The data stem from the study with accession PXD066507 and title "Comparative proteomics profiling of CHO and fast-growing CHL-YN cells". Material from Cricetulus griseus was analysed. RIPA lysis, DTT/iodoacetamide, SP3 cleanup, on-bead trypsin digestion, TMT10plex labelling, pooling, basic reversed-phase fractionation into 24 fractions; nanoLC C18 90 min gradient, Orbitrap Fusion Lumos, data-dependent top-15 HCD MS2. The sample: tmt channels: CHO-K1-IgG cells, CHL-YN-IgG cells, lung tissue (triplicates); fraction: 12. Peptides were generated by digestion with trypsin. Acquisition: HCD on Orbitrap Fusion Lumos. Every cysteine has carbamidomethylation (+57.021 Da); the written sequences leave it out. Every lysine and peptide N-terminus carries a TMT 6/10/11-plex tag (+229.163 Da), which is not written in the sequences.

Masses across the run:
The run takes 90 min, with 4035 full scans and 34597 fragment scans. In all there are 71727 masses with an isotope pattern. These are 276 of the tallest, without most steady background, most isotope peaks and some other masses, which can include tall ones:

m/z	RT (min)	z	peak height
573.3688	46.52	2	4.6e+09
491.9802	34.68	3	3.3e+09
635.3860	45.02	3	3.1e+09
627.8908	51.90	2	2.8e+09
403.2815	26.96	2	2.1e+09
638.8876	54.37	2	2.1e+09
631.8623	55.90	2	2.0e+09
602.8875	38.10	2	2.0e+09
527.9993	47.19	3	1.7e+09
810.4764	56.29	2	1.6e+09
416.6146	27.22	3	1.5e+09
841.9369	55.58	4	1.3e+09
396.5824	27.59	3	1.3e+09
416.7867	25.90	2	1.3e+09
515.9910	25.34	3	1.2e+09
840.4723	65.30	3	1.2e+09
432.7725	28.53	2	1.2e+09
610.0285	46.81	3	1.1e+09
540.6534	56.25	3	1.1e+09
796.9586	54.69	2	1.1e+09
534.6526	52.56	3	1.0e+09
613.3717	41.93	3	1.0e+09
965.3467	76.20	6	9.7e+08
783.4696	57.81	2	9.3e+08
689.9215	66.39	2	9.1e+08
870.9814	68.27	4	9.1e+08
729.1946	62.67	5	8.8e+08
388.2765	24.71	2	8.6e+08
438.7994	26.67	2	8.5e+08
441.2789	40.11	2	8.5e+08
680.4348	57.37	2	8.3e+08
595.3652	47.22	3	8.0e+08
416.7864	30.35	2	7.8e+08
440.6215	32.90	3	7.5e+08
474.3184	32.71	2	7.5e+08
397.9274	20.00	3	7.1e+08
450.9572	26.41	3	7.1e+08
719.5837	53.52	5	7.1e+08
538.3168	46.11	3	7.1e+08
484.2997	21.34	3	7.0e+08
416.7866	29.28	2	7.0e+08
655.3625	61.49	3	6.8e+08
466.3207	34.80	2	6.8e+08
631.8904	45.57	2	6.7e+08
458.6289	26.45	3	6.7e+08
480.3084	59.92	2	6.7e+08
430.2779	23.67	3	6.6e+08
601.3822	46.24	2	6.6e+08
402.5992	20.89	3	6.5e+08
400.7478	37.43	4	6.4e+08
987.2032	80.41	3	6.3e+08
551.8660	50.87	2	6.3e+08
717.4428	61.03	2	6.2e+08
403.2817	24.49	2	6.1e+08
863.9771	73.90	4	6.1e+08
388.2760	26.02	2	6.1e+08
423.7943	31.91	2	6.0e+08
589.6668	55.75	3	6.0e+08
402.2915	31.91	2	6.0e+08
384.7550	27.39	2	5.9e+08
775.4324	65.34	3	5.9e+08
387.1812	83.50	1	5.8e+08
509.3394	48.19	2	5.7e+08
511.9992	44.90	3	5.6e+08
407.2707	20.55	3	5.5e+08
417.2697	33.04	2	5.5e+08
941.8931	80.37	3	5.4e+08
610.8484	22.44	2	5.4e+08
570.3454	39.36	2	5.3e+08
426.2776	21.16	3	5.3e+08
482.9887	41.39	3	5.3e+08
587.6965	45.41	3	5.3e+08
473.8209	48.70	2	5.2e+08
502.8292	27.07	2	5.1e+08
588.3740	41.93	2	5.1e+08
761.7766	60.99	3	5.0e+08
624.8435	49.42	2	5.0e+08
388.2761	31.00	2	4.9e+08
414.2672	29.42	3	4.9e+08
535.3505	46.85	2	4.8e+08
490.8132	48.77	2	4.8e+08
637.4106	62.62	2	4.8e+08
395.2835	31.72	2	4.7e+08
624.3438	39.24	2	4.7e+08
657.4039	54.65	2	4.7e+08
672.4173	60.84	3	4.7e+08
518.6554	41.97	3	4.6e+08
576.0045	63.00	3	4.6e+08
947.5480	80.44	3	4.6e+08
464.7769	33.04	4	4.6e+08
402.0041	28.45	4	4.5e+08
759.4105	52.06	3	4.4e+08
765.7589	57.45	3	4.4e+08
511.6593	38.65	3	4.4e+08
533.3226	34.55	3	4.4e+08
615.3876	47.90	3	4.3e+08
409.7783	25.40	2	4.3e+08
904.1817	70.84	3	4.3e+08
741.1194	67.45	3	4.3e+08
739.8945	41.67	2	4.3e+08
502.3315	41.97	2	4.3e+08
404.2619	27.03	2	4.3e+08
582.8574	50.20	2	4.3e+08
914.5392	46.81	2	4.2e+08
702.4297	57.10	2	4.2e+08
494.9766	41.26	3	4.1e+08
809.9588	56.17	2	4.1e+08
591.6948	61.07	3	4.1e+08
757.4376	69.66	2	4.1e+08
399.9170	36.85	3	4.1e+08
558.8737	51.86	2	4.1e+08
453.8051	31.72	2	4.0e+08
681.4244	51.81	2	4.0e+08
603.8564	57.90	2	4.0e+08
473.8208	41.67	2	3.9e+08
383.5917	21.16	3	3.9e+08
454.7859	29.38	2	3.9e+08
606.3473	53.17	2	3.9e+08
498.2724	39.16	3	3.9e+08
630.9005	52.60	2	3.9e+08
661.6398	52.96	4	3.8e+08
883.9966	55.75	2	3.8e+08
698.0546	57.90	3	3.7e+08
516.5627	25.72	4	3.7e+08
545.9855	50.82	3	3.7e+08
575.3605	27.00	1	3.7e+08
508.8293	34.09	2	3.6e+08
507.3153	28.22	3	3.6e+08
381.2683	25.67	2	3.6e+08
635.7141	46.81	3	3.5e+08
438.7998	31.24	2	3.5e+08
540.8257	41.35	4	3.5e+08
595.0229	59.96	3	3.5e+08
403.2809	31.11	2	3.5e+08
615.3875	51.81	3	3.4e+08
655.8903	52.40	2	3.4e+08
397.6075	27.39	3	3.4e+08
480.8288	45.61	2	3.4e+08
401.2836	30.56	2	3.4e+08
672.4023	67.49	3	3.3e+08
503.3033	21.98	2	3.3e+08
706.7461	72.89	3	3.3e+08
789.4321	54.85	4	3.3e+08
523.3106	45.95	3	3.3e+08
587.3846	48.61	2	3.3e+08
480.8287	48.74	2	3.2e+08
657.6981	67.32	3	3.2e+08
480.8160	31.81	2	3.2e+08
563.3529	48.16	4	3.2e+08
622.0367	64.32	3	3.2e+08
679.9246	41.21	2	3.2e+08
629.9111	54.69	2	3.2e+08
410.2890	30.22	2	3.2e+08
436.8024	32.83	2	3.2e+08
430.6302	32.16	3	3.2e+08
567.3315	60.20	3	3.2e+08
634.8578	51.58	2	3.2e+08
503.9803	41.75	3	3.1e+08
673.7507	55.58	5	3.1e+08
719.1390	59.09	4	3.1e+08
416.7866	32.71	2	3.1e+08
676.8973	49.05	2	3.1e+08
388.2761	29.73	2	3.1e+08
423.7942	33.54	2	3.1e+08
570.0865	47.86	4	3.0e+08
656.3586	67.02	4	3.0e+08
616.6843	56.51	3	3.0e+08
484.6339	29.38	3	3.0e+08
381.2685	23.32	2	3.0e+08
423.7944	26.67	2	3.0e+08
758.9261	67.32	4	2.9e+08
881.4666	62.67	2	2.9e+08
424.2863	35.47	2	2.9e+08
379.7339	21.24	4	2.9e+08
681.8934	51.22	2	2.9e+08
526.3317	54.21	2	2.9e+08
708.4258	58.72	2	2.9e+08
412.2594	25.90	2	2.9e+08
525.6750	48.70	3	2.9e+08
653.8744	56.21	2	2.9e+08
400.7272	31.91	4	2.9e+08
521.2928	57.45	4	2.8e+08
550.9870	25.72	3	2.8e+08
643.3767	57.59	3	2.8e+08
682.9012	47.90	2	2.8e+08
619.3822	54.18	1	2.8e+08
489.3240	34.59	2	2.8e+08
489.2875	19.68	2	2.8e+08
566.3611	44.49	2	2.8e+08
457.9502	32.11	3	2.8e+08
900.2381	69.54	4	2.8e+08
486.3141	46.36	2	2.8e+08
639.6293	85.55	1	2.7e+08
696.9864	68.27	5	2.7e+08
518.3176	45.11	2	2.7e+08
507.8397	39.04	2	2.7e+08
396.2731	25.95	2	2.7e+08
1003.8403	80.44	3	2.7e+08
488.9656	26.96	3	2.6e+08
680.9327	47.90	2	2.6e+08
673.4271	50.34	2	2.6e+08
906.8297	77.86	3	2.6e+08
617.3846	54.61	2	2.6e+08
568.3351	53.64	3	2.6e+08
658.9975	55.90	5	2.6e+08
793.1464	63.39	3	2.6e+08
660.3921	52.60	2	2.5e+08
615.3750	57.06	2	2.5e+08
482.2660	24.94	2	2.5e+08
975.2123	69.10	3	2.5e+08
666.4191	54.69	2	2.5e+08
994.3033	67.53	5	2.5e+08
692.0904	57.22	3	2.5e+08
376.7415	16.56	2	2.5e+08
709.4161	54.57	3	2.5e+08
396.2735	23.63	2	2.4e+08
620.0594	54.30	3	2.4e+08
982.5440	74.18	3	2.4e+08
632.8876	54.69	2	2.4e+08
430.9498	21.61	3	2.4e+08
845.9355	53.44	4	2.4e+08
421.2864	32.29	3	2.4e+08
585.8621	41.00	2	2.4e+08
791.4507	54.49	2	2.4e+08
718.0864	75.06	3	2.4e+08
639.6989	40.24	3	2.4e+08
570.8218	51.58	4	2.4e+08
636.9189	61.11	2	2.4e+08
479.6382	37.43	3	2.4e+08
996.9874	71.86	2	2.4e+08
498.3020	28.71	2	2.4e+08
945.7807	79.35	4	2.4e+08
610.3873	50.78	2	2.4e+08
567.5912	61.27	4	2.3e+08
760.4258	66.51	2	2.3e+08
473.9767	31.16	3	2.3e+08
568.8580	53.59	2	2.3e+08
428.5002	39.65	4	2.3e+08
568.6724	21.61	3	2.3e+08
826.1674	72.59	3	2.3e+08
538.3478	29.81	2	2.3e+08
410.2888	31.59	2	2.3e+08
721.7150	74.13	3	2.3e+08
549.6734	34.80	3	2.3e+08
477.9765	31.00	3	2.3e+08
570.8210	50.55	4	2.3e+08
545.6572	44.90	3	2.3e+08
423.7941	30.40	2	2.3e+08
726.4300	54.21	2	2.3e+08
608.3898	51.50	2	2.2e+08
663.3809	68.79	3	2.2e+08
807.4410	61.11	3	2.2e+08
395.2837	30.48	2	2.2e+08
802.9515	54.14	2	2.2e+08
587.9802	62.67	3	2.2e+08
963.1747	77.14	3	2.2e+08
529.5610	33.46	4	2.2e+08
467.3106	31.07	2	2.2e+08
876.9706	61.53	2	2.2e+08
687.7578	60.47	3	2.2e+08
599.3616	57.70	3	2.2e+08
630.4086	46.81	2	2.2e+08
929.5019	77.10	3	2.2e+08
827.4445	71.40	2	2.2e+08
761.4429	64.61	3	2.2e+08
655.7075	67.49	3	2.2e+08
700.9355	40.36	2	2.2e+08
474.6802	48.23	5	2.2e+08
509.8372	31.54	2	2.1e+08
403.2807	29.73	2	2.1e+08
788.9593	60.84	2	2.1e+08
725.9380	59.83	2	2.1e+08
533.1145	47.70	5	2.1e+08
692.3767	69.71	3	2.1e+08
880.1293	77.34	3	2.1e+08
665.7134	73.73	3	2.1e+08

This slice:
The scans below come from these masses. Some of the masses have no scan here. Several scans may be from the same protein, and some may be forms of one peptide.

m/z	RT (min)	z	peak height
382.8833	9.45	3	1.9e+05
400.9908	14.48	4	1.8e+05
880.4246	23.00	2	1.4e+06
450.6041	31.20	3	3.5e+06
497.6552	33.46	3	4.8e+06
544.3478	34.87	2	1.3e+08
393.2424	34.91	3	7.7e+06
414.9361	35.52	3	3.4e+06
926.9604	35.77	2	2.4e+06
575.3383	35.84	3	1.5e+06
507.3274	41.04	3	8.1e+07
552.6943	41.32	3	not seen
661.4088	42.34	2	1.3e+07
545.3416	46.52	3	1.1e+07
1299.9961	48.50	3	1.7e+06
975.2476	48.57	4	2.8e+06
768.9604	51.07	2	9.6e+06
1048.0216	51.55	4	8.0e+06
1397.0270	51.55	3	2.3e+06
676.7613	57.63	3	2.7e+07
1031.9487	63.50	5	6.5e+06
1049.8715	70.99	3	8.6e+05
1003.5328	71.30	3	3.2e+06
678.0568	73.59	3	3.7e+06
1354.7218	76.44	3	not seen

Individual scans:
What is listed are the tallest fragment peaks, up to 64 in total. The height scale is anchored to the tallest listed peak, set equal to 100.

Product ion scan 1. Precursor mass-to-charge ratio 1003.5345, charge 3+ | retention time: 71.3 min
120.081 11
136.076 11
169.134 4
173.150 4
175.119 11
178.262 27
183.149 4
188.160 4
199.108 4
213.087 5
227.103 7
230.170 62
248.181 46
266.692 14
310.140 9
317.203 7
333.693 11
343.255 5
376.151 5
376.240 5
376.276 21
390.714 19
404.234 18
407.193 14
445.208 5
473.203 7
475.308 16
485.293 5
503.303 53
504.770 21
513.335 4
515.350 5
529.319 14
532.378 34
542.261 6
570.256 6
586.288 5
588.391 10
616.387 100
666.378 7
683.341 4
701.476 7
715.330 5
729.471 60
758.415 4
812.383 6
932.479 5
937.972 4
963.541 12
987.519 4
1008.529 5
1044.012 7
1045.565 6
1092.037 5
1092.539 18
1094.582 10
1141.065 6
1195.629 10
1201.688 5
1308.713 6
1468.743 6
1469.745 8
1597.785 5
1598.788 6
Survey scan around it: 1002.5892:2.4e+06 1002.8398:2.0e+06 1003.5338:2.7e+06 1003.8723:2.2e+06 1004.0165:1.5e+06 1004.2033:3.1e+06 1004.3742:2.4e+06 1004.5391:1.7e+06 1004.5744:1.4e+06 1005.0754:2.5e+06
Assignment: SSVIIPPPDYLECLTMGATSDKR (99%)
Protein: BAR/IMD domain-containing adapter protein 2-like 1 (H671_4g13261, A0A061I0V1)
Fragment assignments:
ion	m/z
b4	616.39
intact tag	230.17
b5	729.47
b3	503.30
y2	532.38
b2	404.23
a3	475.31
y2^2	266.69
PPPD internal	407.19
y7	963.54
y1	175.12
imm. Y	136.08
y9	1195.63
y8	1094.58
a4	588.39
PPD internal	310.14
y11+i	1469.75
a5	701.48
PPDY internal	473.20
b1	317.20
y11	1468.74
y12+i	1598.79
PPPDY internal	570.26
y10	1308.71
y2-17	515.35
PD internal	213.09
y17^2	1092.04
b3-18	485.29
a2	376.24
PPDYLE internal	715.33
PDY internal	376.15
PPDYL internal	586.29
y12	1597.79
PPPDYL internal	683.34

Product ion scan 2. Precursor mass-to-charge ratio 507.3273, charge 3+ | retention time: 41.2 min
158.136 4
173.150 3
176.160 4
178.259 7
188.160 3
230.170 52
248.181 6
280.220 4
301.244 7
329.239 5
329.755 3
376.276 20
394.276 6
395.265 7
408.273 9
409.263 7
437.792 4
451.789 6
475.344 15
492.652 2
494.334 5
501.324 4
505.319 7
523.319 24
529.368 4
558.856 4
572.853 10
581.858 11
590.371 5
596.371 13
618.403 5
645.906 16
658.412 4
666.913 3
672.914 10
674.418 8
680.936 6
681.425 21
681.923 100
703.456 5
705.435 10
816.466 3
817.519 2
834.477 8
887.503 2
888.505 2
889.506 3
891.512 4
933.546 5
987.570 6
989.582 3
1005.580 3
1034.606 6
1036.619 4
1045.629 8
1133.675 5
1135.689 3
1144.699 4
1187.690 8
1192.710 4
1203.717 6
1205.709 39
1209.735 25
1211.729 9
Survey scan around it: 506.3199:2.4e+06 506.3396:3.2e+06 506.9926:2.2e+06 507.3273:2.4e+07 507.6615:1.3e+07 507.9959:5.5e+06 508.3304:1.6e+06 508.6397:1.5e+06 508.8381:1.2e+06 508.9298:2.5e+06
Assignment: KTELDVK (85%); VKESLEK (10%)
The fragments do not clearly separate these candidates.
Protein: BAR/IMD domain-containing adapter protein 2-like 1 (H671_4g13261, A0A061I0V1)
Fragment assignments (top candidate):
ion	m/z
intact tag	230.17
b5^2	523.32
y1	376.28
y2	475.34
b6^2	572.85
b5	1045.63
b3^2	409.26
y6	933.55
y3	590.37
y4	703.46
parent-18^3	501.32
b6	1144.70
b3	817.52

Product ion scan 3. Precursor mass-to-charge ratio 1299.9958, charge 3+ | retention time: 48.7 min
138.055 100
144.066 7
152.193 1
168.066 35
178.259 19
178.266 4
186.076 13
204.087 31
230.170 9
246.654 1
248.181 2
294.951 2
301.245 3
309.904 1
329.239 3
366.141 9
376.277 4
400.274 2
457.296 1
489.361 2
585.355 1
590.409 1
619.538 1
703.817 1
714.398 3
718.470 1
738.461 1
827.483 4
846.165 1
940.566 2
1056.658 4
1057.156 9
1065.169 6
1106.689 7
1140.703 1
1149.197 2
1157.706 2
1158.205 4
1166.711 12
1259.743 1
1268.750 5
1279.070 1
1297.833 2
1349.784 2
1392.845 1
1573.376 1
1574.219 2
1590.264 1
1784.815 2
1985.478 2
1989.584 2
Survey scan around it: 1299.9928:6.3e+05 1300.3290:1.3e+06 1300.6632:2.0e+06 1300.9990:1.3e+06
Assignment: VAGQELLKNQTLK with an N-glycan of about 1769 Da, composition not settled (90%)
Protein: Intercellular adhesion molecule 1 (ICAM1, Q9ERF7)
Fragment assignments:
ion	m/z
oxonium HexNAc fragment	138.06
oxonium HexNAc-2H2O	168.07
oxonium HexNAc	204.09
oxonium HexNAc-H2O	186.08
Y1^2	1166.71
oxonium HexHexNAc	366.14
intact tag	230.17
oxonium HexNAc fragment	144.07
Y0^2	1065.17
y1	376.28
b6	827.48
b1	329.24
b5	714.40
a1	301.25
b8	1297.83
y2	489.36
b2	400.27
b7	940.57
b4	585.36
b3	457.30
y3	590.41
y4	718.47

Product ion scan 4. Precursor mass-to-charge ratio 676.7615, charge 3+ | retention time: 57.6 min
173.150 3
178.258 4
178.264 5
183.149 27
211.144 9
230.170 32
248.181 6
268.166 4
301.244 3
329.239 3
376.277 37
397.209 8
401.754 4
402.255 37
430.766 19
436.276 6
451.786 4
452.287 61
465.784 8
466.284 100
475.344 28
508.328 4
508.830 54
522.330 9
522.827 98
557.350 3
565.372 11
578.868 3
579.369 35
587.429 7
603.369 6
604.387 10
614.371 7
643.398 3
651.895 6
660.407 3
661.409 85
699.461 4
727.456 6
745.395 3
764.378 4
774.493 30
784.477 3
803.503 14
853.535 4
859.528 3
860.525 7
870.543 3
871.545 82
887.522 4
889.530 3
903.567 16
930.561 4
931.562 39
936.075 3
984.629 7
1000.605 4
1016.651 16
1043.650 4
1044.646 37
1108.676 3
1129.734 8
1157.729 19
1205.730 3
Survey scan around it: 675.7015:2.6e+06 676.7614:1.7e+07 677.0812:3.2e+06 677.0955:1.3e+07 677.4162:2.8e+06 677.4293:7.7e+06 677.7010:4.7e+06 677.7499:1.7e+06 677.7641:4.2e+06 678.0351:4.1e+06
Assignment: KTDGALLPIGEVK (99%)
Protein: Intercellular adhesion molecule 1 (ICAM1, Q9ERF7)
Fragment assignments:
ion	m/z
b5^2	466.28
b6^2	522.83
y4	661.41
y6	871.55
b5	931.56
y1	376.28
b6	1044.65
b3^2	402.26
b7^2	579.37
intact tag	230.17
y5	774.49
y2	475.34
LP-28 internal	183.15
b7	1157.73
b4^2	430.77
a6	1016.65
a5	903.57
b3	803.50
y3	604.39
LP internal	211.14
a7	1129.73
PIGE internal	397.21
b4	860.53
b1	587.43
y7	984.63
y6^2	436.28
PIG internal	268.17
y6-18	853.54
y4-18	643.40

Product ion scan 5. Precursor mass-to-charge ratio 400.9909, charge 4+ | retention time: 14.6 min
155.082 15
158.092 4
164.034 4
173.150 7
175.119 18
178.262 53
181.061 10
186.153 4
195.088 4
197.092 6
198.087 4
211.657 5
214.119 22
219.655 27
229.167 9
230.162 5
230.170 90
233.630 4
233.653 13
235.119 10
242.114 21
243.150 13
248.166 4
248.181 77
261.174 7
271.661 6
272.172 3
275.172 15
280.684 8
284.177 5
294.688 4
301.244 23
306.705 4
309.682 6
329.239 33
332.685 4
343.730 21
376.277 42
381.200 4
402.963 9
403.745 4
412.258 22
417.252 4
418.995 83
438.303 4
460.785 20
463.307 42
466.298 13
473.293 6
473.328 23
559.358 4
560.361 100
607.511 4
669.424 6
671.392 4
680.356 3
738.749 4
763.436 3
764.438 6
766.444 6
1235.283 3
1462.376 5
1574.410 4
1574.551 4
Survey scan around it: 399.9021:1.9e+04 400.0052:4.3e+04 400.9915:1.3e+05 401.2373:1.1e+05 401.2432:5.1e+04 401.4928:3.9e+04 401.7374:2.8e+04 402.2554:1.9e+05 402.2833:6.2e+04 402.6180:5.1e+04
Assignment: VHTNPHGRPK (95%)
Protein: Apoptotic chromatin condensation inducer in the nucleus (I79_013410, G3HRE2)
Fragment assignments:
ion	m/z
intact tag	230.17
y1	376.28
b1	329.24
a1	301.24
y2	473.33
y5^2	412.26
y4^2	343.73
y6^2	460.79
y5^3	275.17
b2^2	233.65
b2	466.30
y4-17	669.42
b3^2	284.18
y5-17^2	403.75
b4-17^2	332.69
y3-17^2	306.71
a2	438.30

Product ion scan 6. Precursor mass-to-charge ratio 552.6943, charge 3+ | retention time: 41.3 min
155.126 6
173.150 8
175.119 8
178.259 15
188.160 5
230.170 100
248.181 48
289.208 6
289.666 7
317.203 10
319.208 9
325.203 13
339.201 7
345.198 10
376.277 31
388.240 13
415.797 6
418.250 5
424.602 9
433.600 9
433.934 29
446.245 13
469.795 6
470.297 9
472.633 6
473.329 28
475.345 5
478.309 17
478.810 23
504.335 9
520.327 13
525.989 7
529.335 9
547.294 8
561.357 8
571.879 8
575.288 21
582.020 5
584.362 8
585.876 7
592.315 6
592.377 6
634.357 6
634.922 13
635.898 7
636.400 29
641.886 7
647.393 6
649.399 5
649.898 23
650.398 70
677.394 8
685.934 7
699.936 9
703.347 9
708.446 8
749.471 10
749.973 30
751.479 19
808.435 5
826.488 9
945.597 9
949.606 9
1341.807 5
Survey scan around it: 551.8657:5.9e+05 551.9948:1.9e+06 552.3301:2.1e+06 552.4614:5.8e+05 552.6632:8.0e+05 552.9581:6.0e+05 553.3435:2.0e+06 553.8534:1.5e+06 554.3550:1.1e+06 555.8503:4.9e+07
Assignment: SAPVIEKPK (90%)
Protein: WAS/WASL interacting protein family, member 2 (Wipf2, A0A8C2M748)
Fragment assignments:
ion	m/z
intact tag	230.17
y1	376.28
y2	473.33
y7^2	634.92
b2	388.24
b1	317.20
b6	826.49
b4	584.36
b7^2	592.38
y3^2	415.80
a1	289.21

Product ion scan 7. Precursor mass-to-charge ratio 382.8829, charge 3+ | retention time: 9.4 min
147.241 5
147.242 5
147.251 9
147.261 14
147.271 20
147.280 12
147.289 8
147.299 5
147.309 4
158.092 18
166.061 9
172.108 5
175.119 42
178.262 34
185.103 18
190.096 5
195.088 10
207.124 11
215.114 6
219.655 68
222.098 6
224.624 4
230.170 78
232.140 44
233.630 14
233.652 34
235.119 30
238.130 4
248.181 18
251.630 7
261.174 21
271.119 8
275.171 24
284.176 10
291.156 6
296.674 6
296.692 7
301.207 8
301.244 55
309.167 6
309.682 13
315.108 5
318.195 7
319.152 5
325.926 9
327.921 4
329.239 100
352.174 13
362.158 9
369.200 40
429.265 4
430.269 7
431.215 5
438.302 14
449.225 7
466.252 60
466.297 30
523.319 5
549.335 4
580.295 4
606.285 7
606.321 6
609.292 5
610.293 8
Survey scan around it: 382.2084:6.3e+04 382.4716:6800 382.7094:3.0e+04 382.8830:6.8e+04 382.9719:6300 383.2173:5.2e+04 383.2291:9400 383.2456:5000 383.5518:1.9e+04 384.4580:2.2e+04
Relative to scan 5, the neutral mass is about 454.31 Da lighter. Recurring here: that scan's b1, b2, b2^2 and b3^2. Moved by the same mass, divided by the ion's charge: scan 5's y5^2 to 185.10 (y3^2 here), y6^2 to 233.63 (y4^2 here).
Assignment: VHTNPHGR (99%)
Protein: Apoptotic chromatin condensation inducer in the nucleus (I79_013410, G3HRE2)
Fragment assignments:
ion	m/z
b1	329.24
intact tag	230.17
y4	466.25
a1	301.24
y2	232.14
y1	175.12
y3	369.20
b2^2	233.65
PH internal	235.12
b2	466.30
b3-18^2	275.17
y3^2	185.10
y1-17	158.09
y4^2	233.63
a2	438.30
y3-17	352.17
PH-28 internal	207.12
b3^2	284.18
HG internal	195.09
y4-17	449.23
y2-17	215.11
y5	580.30
b3-18	549.34

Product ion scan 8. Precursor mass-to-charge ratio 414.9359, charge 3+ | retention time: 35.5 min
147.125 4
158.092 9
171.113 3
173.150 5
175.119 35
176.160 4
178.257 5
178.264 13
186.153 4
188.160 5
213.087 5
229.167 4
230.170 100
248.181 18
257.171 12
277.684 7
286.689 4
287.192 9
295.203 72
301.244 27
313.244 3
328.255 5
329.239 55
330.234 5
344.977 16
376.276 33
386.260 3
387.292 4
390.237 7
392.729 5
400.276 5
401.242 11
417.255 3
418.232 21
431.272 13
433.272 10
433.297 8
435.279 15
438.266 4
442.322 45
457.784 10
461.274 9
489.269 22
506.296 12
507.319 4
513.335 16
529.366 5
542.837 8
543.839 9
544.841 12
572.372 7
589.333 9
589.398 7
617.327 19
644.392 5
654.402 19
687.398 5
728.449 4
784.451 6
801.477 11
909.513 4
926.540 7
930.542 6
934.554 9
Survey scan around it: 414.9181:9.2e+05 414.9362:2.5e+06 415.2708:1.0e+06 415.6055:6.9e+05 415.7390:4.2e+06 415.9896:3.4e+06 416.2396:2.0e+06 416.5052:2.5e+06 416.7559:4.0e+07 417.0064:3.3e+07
Assignment: VLPDGKR (95%)
Protein: Angio-associated migratory cell protein (Aamp, A0A9J7F7G5)
Fragment assignments:
ion	m/z
intact tag	230.17
y3^2	295.20
b1	329.24
b2	442.32
y1	175.12
a1	301.24
b4	654.40
y5	801.48
y5^2	401.24
y6^2	457.78
y1-17	158.09
y3-17	572.37
y3	589.40
y5-17	784.45
y4-17	687.40
y5-17^2	392.73
y3-17^2	286.69

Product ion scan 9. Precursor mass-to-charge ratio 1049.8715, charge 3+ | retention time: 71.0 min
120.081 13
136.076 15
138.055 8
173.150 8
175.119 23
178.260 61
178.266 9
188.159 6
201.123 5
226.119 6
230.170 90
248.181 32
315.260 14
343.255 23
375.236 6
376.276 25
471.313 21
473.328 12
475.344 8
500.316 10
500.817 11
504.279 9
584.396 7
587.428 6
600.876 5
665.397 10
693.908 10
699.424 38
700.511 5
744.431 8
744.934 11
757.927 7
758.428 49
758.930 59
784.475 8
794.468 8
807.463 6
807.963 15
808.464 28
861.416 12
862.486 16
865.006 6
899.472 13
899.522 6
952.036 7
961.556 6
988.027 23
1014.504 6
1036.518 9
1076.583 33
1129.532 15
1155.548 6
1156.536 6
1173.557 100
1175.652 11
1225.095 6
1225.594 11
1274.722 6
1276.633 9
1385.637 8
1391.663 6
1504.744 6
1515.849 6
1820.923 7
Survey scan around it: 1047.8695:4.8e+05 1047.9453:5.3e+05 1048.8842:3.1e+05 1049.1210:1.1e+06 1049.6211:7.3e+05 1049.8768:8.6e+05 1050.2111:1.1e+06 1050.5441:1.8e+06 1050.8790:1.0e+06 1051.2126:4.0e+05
Assignment: LQLDYVDVVFANRPDPNTPMEETVR (99%)
Protein: Voltage-gated potassium channel subunit beta-2 (Kcnab2, A0A9J7JEV2)
Fragment assignments:
ion	m/z
y10	1173.56
intact tag	230.17
b4	699.42
b7	1076.58
y1	175.12
b15^2	988.03
b1	343.26
b2	471.31
b5	862.49
imm. Y	136.08
a1	315.26
imm. F	120.08
y7	861.42
y21^2+i	1225.59
b8	1175.65
y18^2	1036.52
y4	504.28
y12	1385.64
b3	584.40
y21^2	1225.10
y10-17	1156.54
y3	375.24
y10-18	1155.55
b9	1274.72
b6	961.56

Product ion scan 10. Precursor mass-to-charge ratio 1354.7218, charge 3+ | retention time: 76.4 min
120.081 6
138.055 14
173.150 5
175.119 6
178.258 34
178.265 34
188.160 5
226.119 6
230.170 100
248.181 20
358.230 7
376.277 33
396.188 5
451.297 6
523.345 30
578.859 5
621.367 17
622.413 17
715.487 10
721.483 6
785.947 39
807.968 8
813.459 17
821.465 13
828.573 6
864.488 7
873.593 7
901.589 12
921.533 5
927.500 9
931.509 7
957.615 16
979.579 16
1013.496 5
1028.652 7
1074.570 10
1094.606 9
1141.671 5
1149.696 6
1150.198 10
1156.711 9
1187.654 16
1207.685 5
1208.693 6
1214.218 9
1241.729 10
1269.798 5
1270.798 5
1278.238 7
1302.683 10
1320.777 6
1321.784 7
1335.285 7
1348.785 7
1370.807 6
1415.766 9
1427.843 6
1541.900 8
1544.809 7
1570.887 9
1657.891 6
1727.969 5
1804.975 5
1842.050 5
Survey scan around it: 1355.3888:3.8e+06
Assignment: LNSKPQDLTDAYGPPSNFLEIDIFNPQTVGVGR selected as M+1 (90%)
Protein: Sorting nexin-12 isoform X1 (Snx12, A0A9J7GIA3)
Fragment assignments:
ion	m/z
intact tag	230.17
b10^2	785.95
b7^2	621.37
y8	813.46
y11	1187.65
b11^2	821.47
b4	901.59
b7	1241.73
y10	1074.57
y12	1302.68
y9	927.50
y13	1415.77
b10	1570.89
y14	1544.81
b13^2	931.51
a4	873.59
imm. F	120.08
y1	175.12
y15	1657.89
b4^2	451.30
b12	1804.98
PPSN internal	396.19

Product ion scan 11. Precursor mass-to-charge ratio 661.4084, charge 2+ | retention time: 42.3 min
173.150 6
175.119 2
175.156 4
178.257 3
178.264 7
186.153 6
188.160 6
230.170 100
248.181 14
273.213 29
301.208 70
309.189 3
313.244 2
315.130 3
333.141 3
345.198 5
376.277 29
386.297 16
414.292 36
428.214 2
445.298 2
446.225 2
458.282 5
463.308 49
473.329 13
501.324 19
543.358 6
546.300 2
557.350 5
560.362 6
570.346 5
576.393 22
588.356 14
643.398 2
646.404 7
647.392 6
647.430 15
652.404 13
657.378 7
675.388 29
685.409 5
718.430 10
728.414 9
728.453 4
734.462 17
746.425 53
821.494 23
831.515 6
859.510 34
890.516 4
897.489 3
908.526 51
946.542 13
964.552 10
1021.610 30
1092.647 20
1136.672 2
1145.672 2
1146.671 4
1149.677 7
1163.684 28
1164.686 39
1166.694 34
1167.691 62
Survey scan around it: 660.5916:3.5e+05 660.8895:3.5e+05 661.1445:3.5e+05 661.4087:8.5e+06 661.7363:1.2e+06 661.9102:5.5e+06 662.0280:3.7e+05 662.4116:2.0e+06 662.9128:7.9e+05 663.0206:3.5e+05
Assignment: AISSSAISK (99%)
Protein: Cleavage and polyadenylation specificity factor subunit 7 (Cpsf7, A0A8C2QM20)
Fragment assignments:
ion	m/z
intact tag	230.17
b1	301.21
b6	746.43
y7	908.53
y2	463.31
b2	414.29
b7	859.51
y8	1021.61
y1	376.28
b5	675.39
a1	273.21
y6	821.49
y3	576.39
b3	501.32
y5	734.46
a2	386.30
y4	647.43
b4	588.36
parent-18^2	652.40
a3	473.33
b8	946.54
a6	718.43
b6-18	728.41
b5-18	657.38
a5	647.39
a4	560.36
a7	831.52
b4-18	570.35
y7-18	890.52
SSSA internal	333.14
y2-18	445.30

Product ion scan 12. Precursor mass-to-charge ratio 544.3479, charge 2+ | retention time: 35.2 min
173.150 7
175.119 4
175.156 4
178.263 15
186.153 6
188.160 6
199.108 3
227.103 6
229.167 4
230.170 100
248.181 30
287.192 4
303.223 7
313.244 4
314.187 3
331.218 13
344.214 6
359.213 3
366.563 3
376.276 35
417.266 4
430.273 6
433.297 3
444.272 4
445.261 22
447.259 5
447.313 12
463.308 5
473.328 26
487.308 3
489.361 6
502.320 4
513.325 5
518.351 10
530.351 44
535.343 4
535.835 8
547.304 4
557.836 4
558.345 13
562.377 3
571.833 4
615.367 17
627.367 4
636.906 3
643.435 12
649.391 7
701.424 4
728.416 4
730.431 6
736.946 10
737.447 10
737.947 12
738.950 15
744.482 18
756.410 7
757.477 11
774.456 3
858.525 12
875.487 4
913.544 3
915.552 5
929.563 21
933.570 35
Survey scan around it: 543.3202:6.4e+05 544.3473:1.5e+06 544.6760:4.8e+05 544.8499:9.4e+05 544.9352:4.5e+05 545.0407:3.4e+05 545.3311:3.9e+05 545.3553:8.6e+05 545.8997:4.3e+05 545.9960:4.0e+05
Assignment: GSIAGPK (45%)
Protein: Protein FAM75D1-like protein (H671_3g9671, A0A061IC35), if the peptide is right
Fragment assignments:
ion	m/z
intact tag	230.17
y3	530.35
y1	376.28
y2	473.33
b5	615.37
b4	558.35
parent-17^2	535.84
y3-17	513.33
parent-18^2	535.34
b1	287.19
b3	487.31

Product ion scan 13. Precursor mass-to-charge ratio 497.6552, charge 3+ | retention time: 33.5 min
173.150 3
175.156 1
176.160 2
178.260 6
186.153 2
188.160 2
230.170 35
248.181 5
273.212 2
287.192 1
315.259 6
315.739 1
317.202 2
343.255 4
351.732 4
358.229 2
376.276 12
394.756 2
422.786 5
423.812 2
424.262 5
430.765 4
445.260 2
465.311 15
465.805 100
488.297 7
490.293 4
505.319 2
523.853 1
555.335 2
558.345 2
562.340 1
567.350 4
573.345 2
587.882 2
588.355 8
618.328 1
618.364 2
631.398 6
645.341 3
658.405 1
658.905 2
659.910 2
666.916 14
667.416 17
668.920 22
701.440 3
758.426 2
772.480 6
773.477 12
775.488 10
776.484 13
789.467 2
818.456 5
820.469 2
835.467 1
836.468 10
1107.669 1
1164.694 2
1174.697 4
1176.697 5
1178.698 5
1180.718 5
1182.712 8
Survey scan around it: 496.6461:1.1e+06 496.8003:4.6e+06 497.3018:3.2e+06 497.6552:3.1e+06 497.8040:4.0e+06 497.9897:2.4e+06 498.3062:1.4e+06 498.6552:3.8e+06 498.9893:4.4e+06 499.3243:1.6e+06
Assignment: SQAELKK (90%)
Protein: BAR/IMD domain-containing adapter protein 2-like 1 (H671_4g13261, A0A061I0V1)
Fragment assignments:
ion	m/z
intact tag	230.17
y1	376.28
b4	645.34
b1	317.20
b2	445.26
y6^2	587.88
y3^2	423.81
b6^2	558.35
b5	758.43
y5^2	523.85

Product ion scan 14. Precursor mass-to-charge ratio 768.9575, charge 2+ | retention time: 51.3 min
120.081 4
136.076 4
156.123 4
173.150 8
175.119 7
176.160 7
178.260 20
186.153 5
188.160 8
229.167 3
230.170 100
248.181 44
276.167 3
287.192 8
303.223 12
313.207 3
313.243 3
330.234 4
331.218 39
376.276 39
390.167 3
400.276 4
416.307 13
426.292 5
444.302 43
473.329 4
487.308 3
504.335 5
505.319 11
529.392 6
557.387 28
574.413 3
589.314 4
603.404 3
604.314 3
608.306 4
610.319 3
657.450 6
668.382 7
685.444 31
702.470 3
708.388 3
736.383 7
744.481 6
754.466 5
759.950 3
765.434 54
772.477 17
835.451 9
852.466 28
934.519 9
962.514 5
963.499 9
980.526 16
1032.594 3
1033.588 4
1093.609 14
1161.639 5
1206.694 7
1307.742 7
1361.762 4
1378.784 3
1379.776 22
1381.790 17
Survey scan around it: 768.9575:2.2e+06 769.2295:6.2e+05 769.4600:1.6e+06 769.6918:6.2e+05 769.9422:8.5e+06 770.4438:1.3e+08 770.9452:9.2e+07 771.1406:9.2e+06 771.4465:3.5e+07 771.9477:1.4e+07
Assignment: TIIQSPYEK (99%)
Protein: Beta-1-syntrophin (LOC113837496, A0A8C2QJP8)
Fragment assignments:
ion	m/z
intact tag	230.17
y4	765.43
b2	444.30
b1	331.22
y1	376.28
b4	685.44
y5	852.47
b3	557.39
b5	772.48
y6	980.53
y7	1093.61
a2	416.31
a1	303.22
y2	505.32
y6-17	963.50
y8	1206.69
y3	668.38
a3	529.39
a5	744.48
a4	657.45
b8	1161.64
y6-18	962.51
b5-18	754.47
b2-18	426.29
imm. Y	136.08
y2-18	487.31
PYE internal	390.17
parent-18^2	759.95
b7	1032.59

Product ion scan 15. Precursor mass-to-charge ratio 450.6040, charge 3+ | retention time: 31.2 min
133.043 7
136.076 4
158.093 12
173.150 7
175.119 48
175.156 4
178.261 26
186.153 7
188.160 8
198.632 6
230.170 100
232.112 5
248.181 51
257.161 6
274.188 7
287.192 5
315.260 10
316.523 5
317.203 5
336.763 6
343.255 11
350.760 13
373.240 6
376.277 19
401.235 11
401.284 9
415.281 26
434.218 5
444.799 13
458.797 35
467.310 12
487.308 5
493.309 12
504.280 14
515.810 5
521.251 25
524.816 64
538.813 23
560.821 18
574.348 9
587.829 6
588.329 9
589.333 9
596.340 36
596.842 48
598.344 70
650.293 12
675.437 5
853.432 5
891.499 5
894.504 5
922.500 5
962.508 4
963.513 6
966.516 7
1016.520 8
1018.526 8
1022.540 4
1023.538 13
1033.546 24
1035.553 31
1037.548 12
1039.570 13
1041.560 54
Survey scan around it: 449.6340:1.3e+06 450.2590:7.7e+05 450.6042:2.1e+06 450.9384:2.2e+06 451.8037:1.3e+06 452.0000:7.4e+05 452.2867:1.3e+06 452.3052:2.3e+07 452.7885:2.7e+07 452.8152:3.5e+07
Assignment: LKESCVR (99%)
Protein: Sorting nexin-12 isoform X1 (Snx12, A0A9J7GIA3)
Fragment assignments:
ion	m/z
intact tag	230.17
y1	175.12
b4^2	458.80
b3^2	415.28
y4	521.25
b5^2	538.81
y6^2	504.28
b2^2	350.76
y5	650.29
y1-17	158.09
b1	343.26
a1	315.26
imm. C(cam)	133.04
y2	274.19
y2-17	257.16
y3	434.22

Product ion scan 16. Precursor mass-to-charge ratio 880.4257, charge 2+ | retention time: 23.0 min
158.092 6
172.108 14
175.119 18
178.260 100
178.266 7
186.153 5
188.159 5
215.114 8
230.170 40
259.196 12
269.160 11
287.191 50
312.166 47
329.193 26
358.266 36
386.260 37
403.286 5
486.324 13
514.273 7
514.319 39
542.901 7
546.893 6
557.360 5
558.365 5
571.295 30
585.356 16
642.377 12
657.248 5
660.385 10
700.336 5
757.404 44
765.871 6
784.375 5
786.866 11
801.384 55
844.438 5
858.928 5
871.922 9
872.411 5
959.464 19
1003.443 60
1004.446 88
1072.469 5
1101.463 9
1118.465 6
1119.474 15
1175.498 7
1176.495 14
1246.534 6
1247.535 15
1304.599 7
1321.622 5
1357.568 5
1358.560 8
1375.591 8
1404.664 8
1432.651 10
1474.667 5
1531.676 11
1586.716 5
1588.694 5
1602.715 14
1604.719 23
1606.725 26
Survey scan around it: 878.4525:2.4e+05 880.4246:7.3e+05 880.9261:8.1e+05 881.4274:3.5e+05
Assignment: GVQAGN[Deamidated]SDTEGGQPGR (99%)
Protein: Apoptotic chromatin condensation inducer in the nucleus (I79_013410, G3HRE2)
Fragment assignments:
ion	m/z
y10	1003.44
y8	801.38
b1	287.19
y3-17	312.17
b6	757.40
intact tag	230.17
b3	514.32
b2	386.26
a2	358.27
y6	571.30
y3	329.19
b8	959.46
y1	175.12
b4	585.36
a3	486.32
a1	259.20
b5	642.38
y2-17	215.11
y5	514.27
y12	1175.50
y13	1246.53
y1-17	158.09
y11	1118.47
b7	844.44
a4	557.36
y7	700.34
y14-17	1357.57

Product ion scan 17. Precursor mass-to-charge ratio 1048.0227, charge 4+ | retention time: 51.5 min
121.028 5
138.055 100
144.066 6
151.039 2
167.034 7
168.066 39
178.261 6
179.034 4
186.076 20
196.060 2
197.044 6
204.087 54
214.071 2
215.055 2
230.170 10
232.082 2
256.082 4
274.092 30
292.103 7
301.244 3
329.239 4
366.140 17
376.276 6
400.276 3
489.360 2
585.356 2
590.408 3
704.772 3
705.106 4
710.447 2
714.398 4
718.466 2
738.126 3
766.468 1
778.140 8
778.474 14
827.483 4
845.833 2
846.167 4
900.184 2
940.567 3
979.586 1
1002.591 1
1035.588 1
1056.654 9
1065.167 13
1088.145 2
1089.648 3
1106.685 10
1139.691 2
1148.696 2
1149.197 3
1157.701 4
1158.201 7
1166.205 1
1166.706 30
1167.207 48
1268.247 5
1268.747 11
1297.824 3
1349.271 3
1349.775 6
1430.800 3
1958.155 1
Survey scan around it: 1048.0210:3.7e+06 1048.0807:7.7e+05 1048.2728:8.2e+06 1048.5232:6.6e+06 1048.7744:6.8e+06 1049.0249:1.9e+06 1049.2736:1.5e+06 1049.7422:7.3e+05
Assignment: VAGQELLKNQTLK, glycosylated (about 2060 Da of glycan, composition uncertain) (90%)
Protein: Intercellular adhesion molecule 1 (ICAM1, Q9ERF7)
Fragment assignments:
ion	m/z
oxonium HexNAc fragment	138.06
oxonium HexNAc	204.09
Y1^2+i	1167.21
oxonium HexNAc-2H2O	168.07
oxonium NeuAc-H2O	274.09
Y1^2	1166.71
oxonium HexNAc-H2O	186.08
oxonium HexHexNAc	366.14
Y1^3+i	778.47
Y0^2	1065.17
Y2^2+i	1268.75
intact tag	230.17
Y1^3	778.14
oxonium NeuAc	292.10
oxonium HexNAc fragment	144.07
y1	376.28
Y3^2+i	1349.78
Y2^2	1268.25
b6	827.48
Y2^3+i	846.17
b1	329.24
b5	714.40
b7	940.57
y3	590.41
b8	1297.82
b2	400.28
Y3^2	1349.27
a1	301.24
y4	718.47
y2	489.36
Y2^3	845.83
Y0^3	710.45
b4	585.36

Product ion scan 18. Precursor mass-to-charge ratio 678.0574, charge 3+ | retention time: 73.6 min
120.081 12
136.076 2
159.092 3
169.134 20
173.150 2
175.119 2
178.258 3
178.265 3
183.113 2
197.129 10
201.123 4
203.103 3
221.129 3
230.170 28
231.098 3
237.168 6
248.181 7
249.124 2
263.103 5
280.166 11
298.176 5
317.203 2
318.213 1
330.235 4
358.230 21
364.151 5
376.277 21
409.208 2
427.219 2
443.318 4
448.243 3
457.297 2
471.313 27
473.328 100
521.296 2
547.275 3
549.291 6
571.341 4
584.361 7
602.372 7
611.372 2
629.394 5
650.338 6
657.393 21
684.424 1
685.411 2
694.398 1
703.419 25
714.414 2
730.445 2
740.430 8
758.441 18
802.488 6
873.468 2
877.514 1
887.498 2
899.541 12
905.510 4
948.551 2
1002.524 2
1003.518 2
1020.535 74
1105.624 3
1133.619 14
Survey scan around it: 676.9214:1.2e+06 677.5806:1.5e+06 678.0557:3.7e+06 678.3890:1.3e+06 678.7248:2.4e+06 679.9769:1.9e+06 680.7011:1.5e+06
Assignment: QLWTFDLPVTEPK (99%)
Protein: Intercellular adhesion molecule 1 (ICAM1, Q9ERF7)
Fragment assignments:
ion	m/z
y2	473.33
b6	1020.54
intact tag	230.17
b2	471.31
y4	703.42
b3	657.39
b1	358.23
y1	376.28
PV-28 internal	169.13
b4	758.44
b7	1133.62
y6	899.54
imm. F	120.08
PVT-18 internal	280.17
PV internal	197.13
b4-18	740.43
y3-18	584.36
y3	602.37
y5	802.49
y2^2	237.17
PVT internal	298.18
FD internal	263.10
a3	629.39
TFD internal	364.15
VT internal	201.12
a2	443.32
a1	330.24
b5	905.51
TF-28 internal	221.13
imm. W	159.09
a7	1105.62
TE-28 internal	203.10
TE internal	231.10
a4	730.45
TF internal	249.12
y4-18	685.41
PVTE internal	427.22
b6-17	1003.52
b6-18	1002.52
VT-18 internal	183.11
b5-18	887.50
a5	877.51

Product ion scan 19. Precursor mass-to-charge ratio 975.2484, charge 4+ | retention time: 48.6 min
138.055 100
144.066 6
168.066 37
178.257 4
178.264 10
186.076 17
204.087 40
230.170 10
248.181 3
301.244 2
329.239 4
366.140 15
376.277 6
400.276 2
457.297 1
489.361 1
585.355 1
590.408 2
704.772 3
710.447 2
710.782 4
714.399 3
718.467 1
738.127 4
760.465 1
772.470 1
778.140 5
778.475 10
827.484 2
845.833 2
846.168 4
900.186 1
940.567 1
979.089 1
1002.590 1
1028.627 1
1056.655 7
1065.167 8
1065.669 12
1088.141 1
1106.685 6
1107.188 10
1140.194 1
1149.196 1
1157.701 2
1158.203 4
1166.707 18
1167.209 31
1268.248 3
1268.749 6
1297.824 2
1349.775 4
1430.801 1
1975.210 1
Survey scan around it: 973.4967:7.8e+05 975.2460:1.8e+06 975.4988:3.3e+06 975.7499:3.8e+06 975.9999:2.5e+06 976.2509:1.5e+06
Assignment: VAGQELLKNQTLK, glycosylated (about 1769 Da of glycan, composition uncertain) (90%)
Protein: Intercellular adhesion molecule 1 (ICAM1, Q9ERF7)
Fragment assignments:
ion	m/z
oxonium HexNAc fragment	138.06
oxonium HexNAc	204.09
oxonium HexNAc-2H2O	168.07
Y1^2+i	1167.21
Y1^2	1166.71
oxonium HexNAc-H2O	186.08
oxonium HexHexNAc	366.14
Y0^2+i	1065.67
intact tag	230.17
Y1^3+i	778.48
Y0^2	1065.17
Y2^2+i	1268.75
oxonium HexNAc fragment	144.07
y1	376.28
Y1^3	778.14
b1	329.24
Y2^3+i	846.17
Y0^3+i	710.78
b5	714.40
Y2^2	1268.25
b6	827.48
a1	301.24
b2	400.28
b8	1297.82
y3	590.41
Y0^3	710.45
Y2^3	845.83
b7	940.57
b4	585.36
y4	718.47
y2	489.36
b3	457.30

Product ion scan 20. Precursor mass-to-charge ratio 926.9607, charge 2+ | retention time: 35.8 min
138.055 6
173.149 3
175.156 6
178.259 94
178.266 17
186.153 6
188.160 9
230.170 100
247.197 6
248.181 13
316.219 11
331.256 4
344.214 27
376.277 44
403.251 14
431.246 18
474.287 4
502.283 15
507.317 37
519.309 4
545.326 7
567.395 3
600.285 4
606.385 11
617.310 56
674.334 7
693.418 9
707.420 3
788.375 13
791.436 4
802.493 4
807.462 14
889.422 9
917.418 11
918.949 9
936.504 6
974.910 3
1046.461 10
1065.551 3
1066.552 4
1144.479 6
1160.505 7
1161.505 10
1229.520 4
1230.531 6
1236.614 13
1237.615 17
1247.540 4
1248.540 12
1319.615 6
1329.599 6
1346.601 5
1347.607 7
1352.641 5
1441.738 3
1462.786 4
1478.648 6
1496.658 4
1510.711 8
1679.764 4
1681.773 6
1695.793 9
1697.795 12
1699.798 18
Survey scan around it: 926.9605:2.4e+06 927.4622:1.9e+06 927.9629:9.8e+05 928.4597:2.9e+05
Assignment: NSADGNEENSVMK (99%)
Protein: Proliferation-associated SNF2-like protein (Hells, A0A8C2MHP0)
Fragment assignments:
ion	m/z
intact tag	230.17
b4	617.31
y1	376.28
y2	507.32
b1	344.21
b2	431.25
y9+i	1237.62
b3	502.28
a2	403.25
y5	807.46
y9	1236.61
b6	788.38
a1	316.22
y3	606.39
b7	917.42
b8	1046.46
y4	693.42
a7	889.42
b11+i	1347.61
b5	674.33
b9	1160.51
y6	936.50
b11	1346.60
a3	474.29
b10	1247.54
b4-17	600.29
b10-18	1229.52
y7+i	1066.55
y7	1065.55

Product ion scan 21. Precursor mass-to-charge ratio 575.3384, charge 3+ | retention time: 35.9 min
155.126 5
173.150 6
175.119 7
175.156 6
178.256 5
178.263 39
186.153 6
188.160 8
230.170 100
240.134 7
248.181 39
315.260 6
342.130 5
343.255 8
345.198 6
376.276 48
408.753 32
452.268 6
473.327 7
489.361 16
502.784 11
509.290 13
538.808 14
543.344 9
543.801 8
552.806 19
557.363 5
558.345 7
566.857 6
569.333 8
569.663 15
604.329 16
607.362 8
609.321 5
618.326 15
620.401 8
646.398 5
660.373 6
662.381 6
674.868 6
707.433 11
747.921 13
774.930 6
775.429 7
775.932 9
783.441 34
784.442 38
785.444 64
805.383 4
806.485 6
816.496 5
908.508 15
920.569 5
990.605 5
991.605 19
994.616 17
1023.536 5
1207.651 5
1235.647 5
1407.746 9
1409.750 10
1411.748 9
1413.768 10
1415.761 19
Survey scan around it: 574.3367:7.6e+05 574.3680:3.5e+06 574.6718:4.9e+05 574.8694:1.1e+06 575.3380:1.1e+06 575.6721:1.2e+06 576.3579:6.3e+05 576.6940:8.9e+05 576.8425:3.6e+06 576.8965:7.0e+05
Assignment: NKDSNSMIK (99%)
Protein: Proliferation-associated SNF2-like protein (Hells, A0A8C2MHP0)
Fragment assignments:
ion	m/z
intact tag	230.17
y1	376.28
b3^2	408.75
b6^2	552.81
y2	489.36
y6	908.51
b7^2	618.33
parent-17^3	569.66
b5^2	509.29
y4	707.43
y3	620.40
parent-18^3	569.33
b6-18^2	543.80
b8^2	674.87
b4^2	452.27
b7	1235.65
y7	1023.54
b3	816.50
a7	1207.65
b7-18^2	609.32

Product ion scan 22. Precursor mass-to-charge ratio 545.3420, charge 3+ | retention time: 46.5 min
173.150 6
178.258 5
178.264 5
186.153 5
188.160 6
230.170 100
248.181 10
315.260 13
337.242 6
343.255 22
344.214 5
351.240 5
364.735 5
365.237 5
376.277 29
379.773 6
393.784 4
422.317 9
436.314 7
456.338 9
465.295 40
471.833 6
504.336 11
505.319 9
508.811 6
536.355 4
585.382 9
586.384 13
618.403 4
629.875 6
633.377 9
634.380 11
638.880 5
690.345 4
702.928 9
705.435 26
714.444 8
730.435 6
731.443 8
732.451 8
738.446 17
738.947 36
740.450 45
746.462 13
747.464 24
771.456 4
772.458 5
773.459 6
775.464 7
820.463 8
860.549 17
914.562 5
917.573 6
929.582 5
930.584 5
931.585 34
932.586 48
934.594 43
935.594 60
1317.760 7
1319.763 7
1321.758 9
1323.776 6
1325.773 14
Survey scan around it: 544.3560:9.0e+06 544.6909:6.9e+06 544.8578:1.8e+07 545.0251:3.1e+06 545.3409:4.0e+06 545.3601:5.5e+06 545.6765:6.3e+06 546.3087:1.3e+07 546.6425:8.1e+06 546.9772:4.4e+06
Assignment: NKLDSLEK (90%); KNLDSLEK (5%)
The fragments do not clearly separate these candidates.
Protein: BAR/IMD domain-containing adapter protein 2-like 1 (H671_4g13261, A0A061I0V1)
Fragment assignments (top candidate):
ion	m/z
intact tag	230.17
b4^2	465.30
y1	376.28
y4	705.44
y2	505.32
y5	820.46
b5^2	508.81
b7^2	629.88
b1	344.21
b2^2	351.24
b4+i	930.58
b4	929.58
y3	618.40

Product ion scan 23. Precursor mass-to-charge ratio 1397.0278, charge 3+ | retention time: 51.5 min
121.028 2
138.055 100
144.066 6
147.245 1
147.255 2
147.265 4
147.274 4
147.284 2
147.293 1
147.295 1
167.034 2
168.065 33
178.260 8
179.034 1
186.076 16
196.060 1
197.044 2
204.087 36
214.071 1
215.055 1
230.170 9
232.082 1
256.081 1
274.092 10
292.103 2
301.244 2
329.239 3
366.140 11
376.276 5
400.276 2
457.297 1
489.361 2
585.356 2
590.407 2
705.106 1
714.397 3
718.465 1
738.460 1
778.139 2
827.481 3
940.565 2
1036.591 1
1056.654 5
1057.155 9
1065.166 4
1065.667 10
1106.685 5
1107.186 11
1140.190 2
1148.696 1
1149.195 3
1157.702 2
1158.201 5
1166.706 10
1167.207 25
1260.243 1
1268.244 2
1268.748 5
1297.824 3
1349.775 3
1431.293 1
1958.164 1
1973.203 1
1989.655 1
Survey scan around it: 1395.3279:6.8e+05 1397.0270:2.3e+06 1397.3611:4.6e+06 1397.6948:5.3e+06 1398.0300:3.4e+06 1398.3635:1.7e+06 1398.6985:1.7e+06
Assignment: VAGQELLKNQTLK plus an N-glycan near 2060 Da; its composition is open (90%)
Protein: Intercellular adhesion molecule 1 (ICAM1, Q9ERF7)
Fragment assignments:
ion	m/z
oxonium HexNAc fragment	138.06
oxonium HexNAc	204.09
oxonium HexNAc-2H2O	168.07
Y1^2+i	1167.21
oxonium HexNAc-H2O	186.08
oxonium HexHexNAc	366.14
Y1^2	1166.71
Y0^2+i	1065.67
oxonium NeuAc-H2O	274.09
intact tag	230.17
oxonium HexNAc fragment	144.07
y1	376.28
Y2^2+i	1268.75
Y0^2	1065.17
b5	714.40
b6	827.48
b8	1297.82
b1	329.24
b2	400.28
a1	301.24
b7	940.57
oxonium NeuAc	292.10
y2	489.36
y3	590.41
Y2^2	1268.24
b4	585.36
Y1^3	778.14
y4	718.47
b3	457.30

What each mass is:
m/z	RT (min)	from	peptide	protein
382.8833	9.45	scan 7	VHTNPHGR	Apoptotic chromatin condensation inducer in the nucleus (G3HRE2)
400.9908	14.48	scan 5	VHTNPHGRPK	Apoptotic chromatin condensation inducer in the nucleus (G3HRE2)
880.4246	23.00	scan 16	GVQAGN[Deamidated]SDTEGGQPGR	Apoptotic chromatin condensation inducer in the nucleus (G3HRE2)
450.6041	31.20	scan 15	LKESCVR	Snx12
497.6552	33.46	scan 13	SQAELKK	BAR/IMD domain-containing adapter protein 2-like 1 (A0A061I0V1)
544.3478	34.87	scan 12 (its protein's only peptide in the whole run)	GSIAGPK (only a guess)	Protein FAM75D1-like protein (A0A061IC35), if the peptide is right (rests on one peptide)
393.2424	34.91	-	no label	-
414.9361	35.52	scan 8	VLPDGKR	Aamp
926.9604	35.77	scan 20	NSADGNEENSVMK	Hells
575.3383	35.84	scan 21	NKDSNSMIK	Hells
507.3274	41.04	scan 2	KTELDVK	BAR/IMD domain-containing adapter protein 2-like 1 (A0A061I0V1)
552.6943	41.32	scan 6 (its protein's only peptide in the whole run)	SAPVIEKPK	Wipf2 (rests on one peptide)
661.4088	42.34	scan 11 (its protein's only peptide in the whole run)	AISSSAISK	Cpsf7 (rests on one peptide)
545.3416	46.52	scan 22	NKLDSLEK	BAR/IMD domain-containing adapter protein 2-like 1 (A0A061I0V1)
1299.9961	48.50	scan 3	VAGQELLKNQTLK with an N-glycan of about 1769 Da, composition not settled	ICAM1
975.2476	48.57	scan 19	VAGQELLKNQTLK, glycosylated (about 1769 Da of glycan, composition uncertain)	ICAM1
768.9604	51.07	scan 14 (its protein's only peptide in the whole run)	TIIQSPYEK	Beta-1-syntrophin (A0A8C2QJP8) (rests on one peptide)
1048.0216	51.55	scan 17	VAGQELLKNQTLK with an N-glycan of about 2060 Da, composition not settled	ICAM1
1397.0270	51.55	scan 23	VAGQELLKNQTLK plus an N-glycan near 2060 Da; its composition is open	ICAM1
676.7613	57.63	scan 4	KTDGALLPIGEVK	ICAM1
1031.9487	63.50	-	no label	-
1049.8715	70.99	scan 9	LQLDYVDVVFANRPDPNTPMEETVR	Kcnab2
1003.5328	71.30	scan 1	SSVIIPPPDYLECLTMGATSDKR	BAR/IMD domain-containing adapter protein 2-like 1 (A0A061I0V1)
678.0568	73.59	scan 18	QLWTFDLPVTEPK	ICAM1
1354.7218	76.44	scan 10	LNSKPQDLTDAYGPPSNFLEIDIFNPQTVGVGR selected as M+1	Snx12

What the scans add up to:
- Scans 1, 2, 13 and 22: 4 peptides of BAR/IMD domain-containing adapter protein 2-like 1 (H671_4g13261, A0A061I0V1). These scans cover residues 123-129, 144-158 and 446-468 of its 531 residues.
- Scans 3, 4, 17, 18, 19 and 23: 3 peptides of Intercellular adhesion molecule 1 (ICAM1, Q9ERF7). These scans cover residues 210-222, 373-385 and 430-442 of its 527 residues.
- Scans 5, 7 and 16: 3 peptides of Apoptotic chromatin condensation inducer in the nucleus (I79_013410, G3HRE2). These scans cover residues 537-546 and 750-765 of its 1230 residues.
- Scans 10 and 15: 2 peptides of Sorting nexin-12 isoform X1 (Snx12, A0A9J7GIA3). These scans cover residues 12-44 and 63-69 of its 196 residues.
- Scans 20 and 21: 2 peptides of Proliferation-associated SNF2-like protein (Hells, A0A8C2MHP0). These scans cover residues 124-136 and 185-193 of its 847 residues.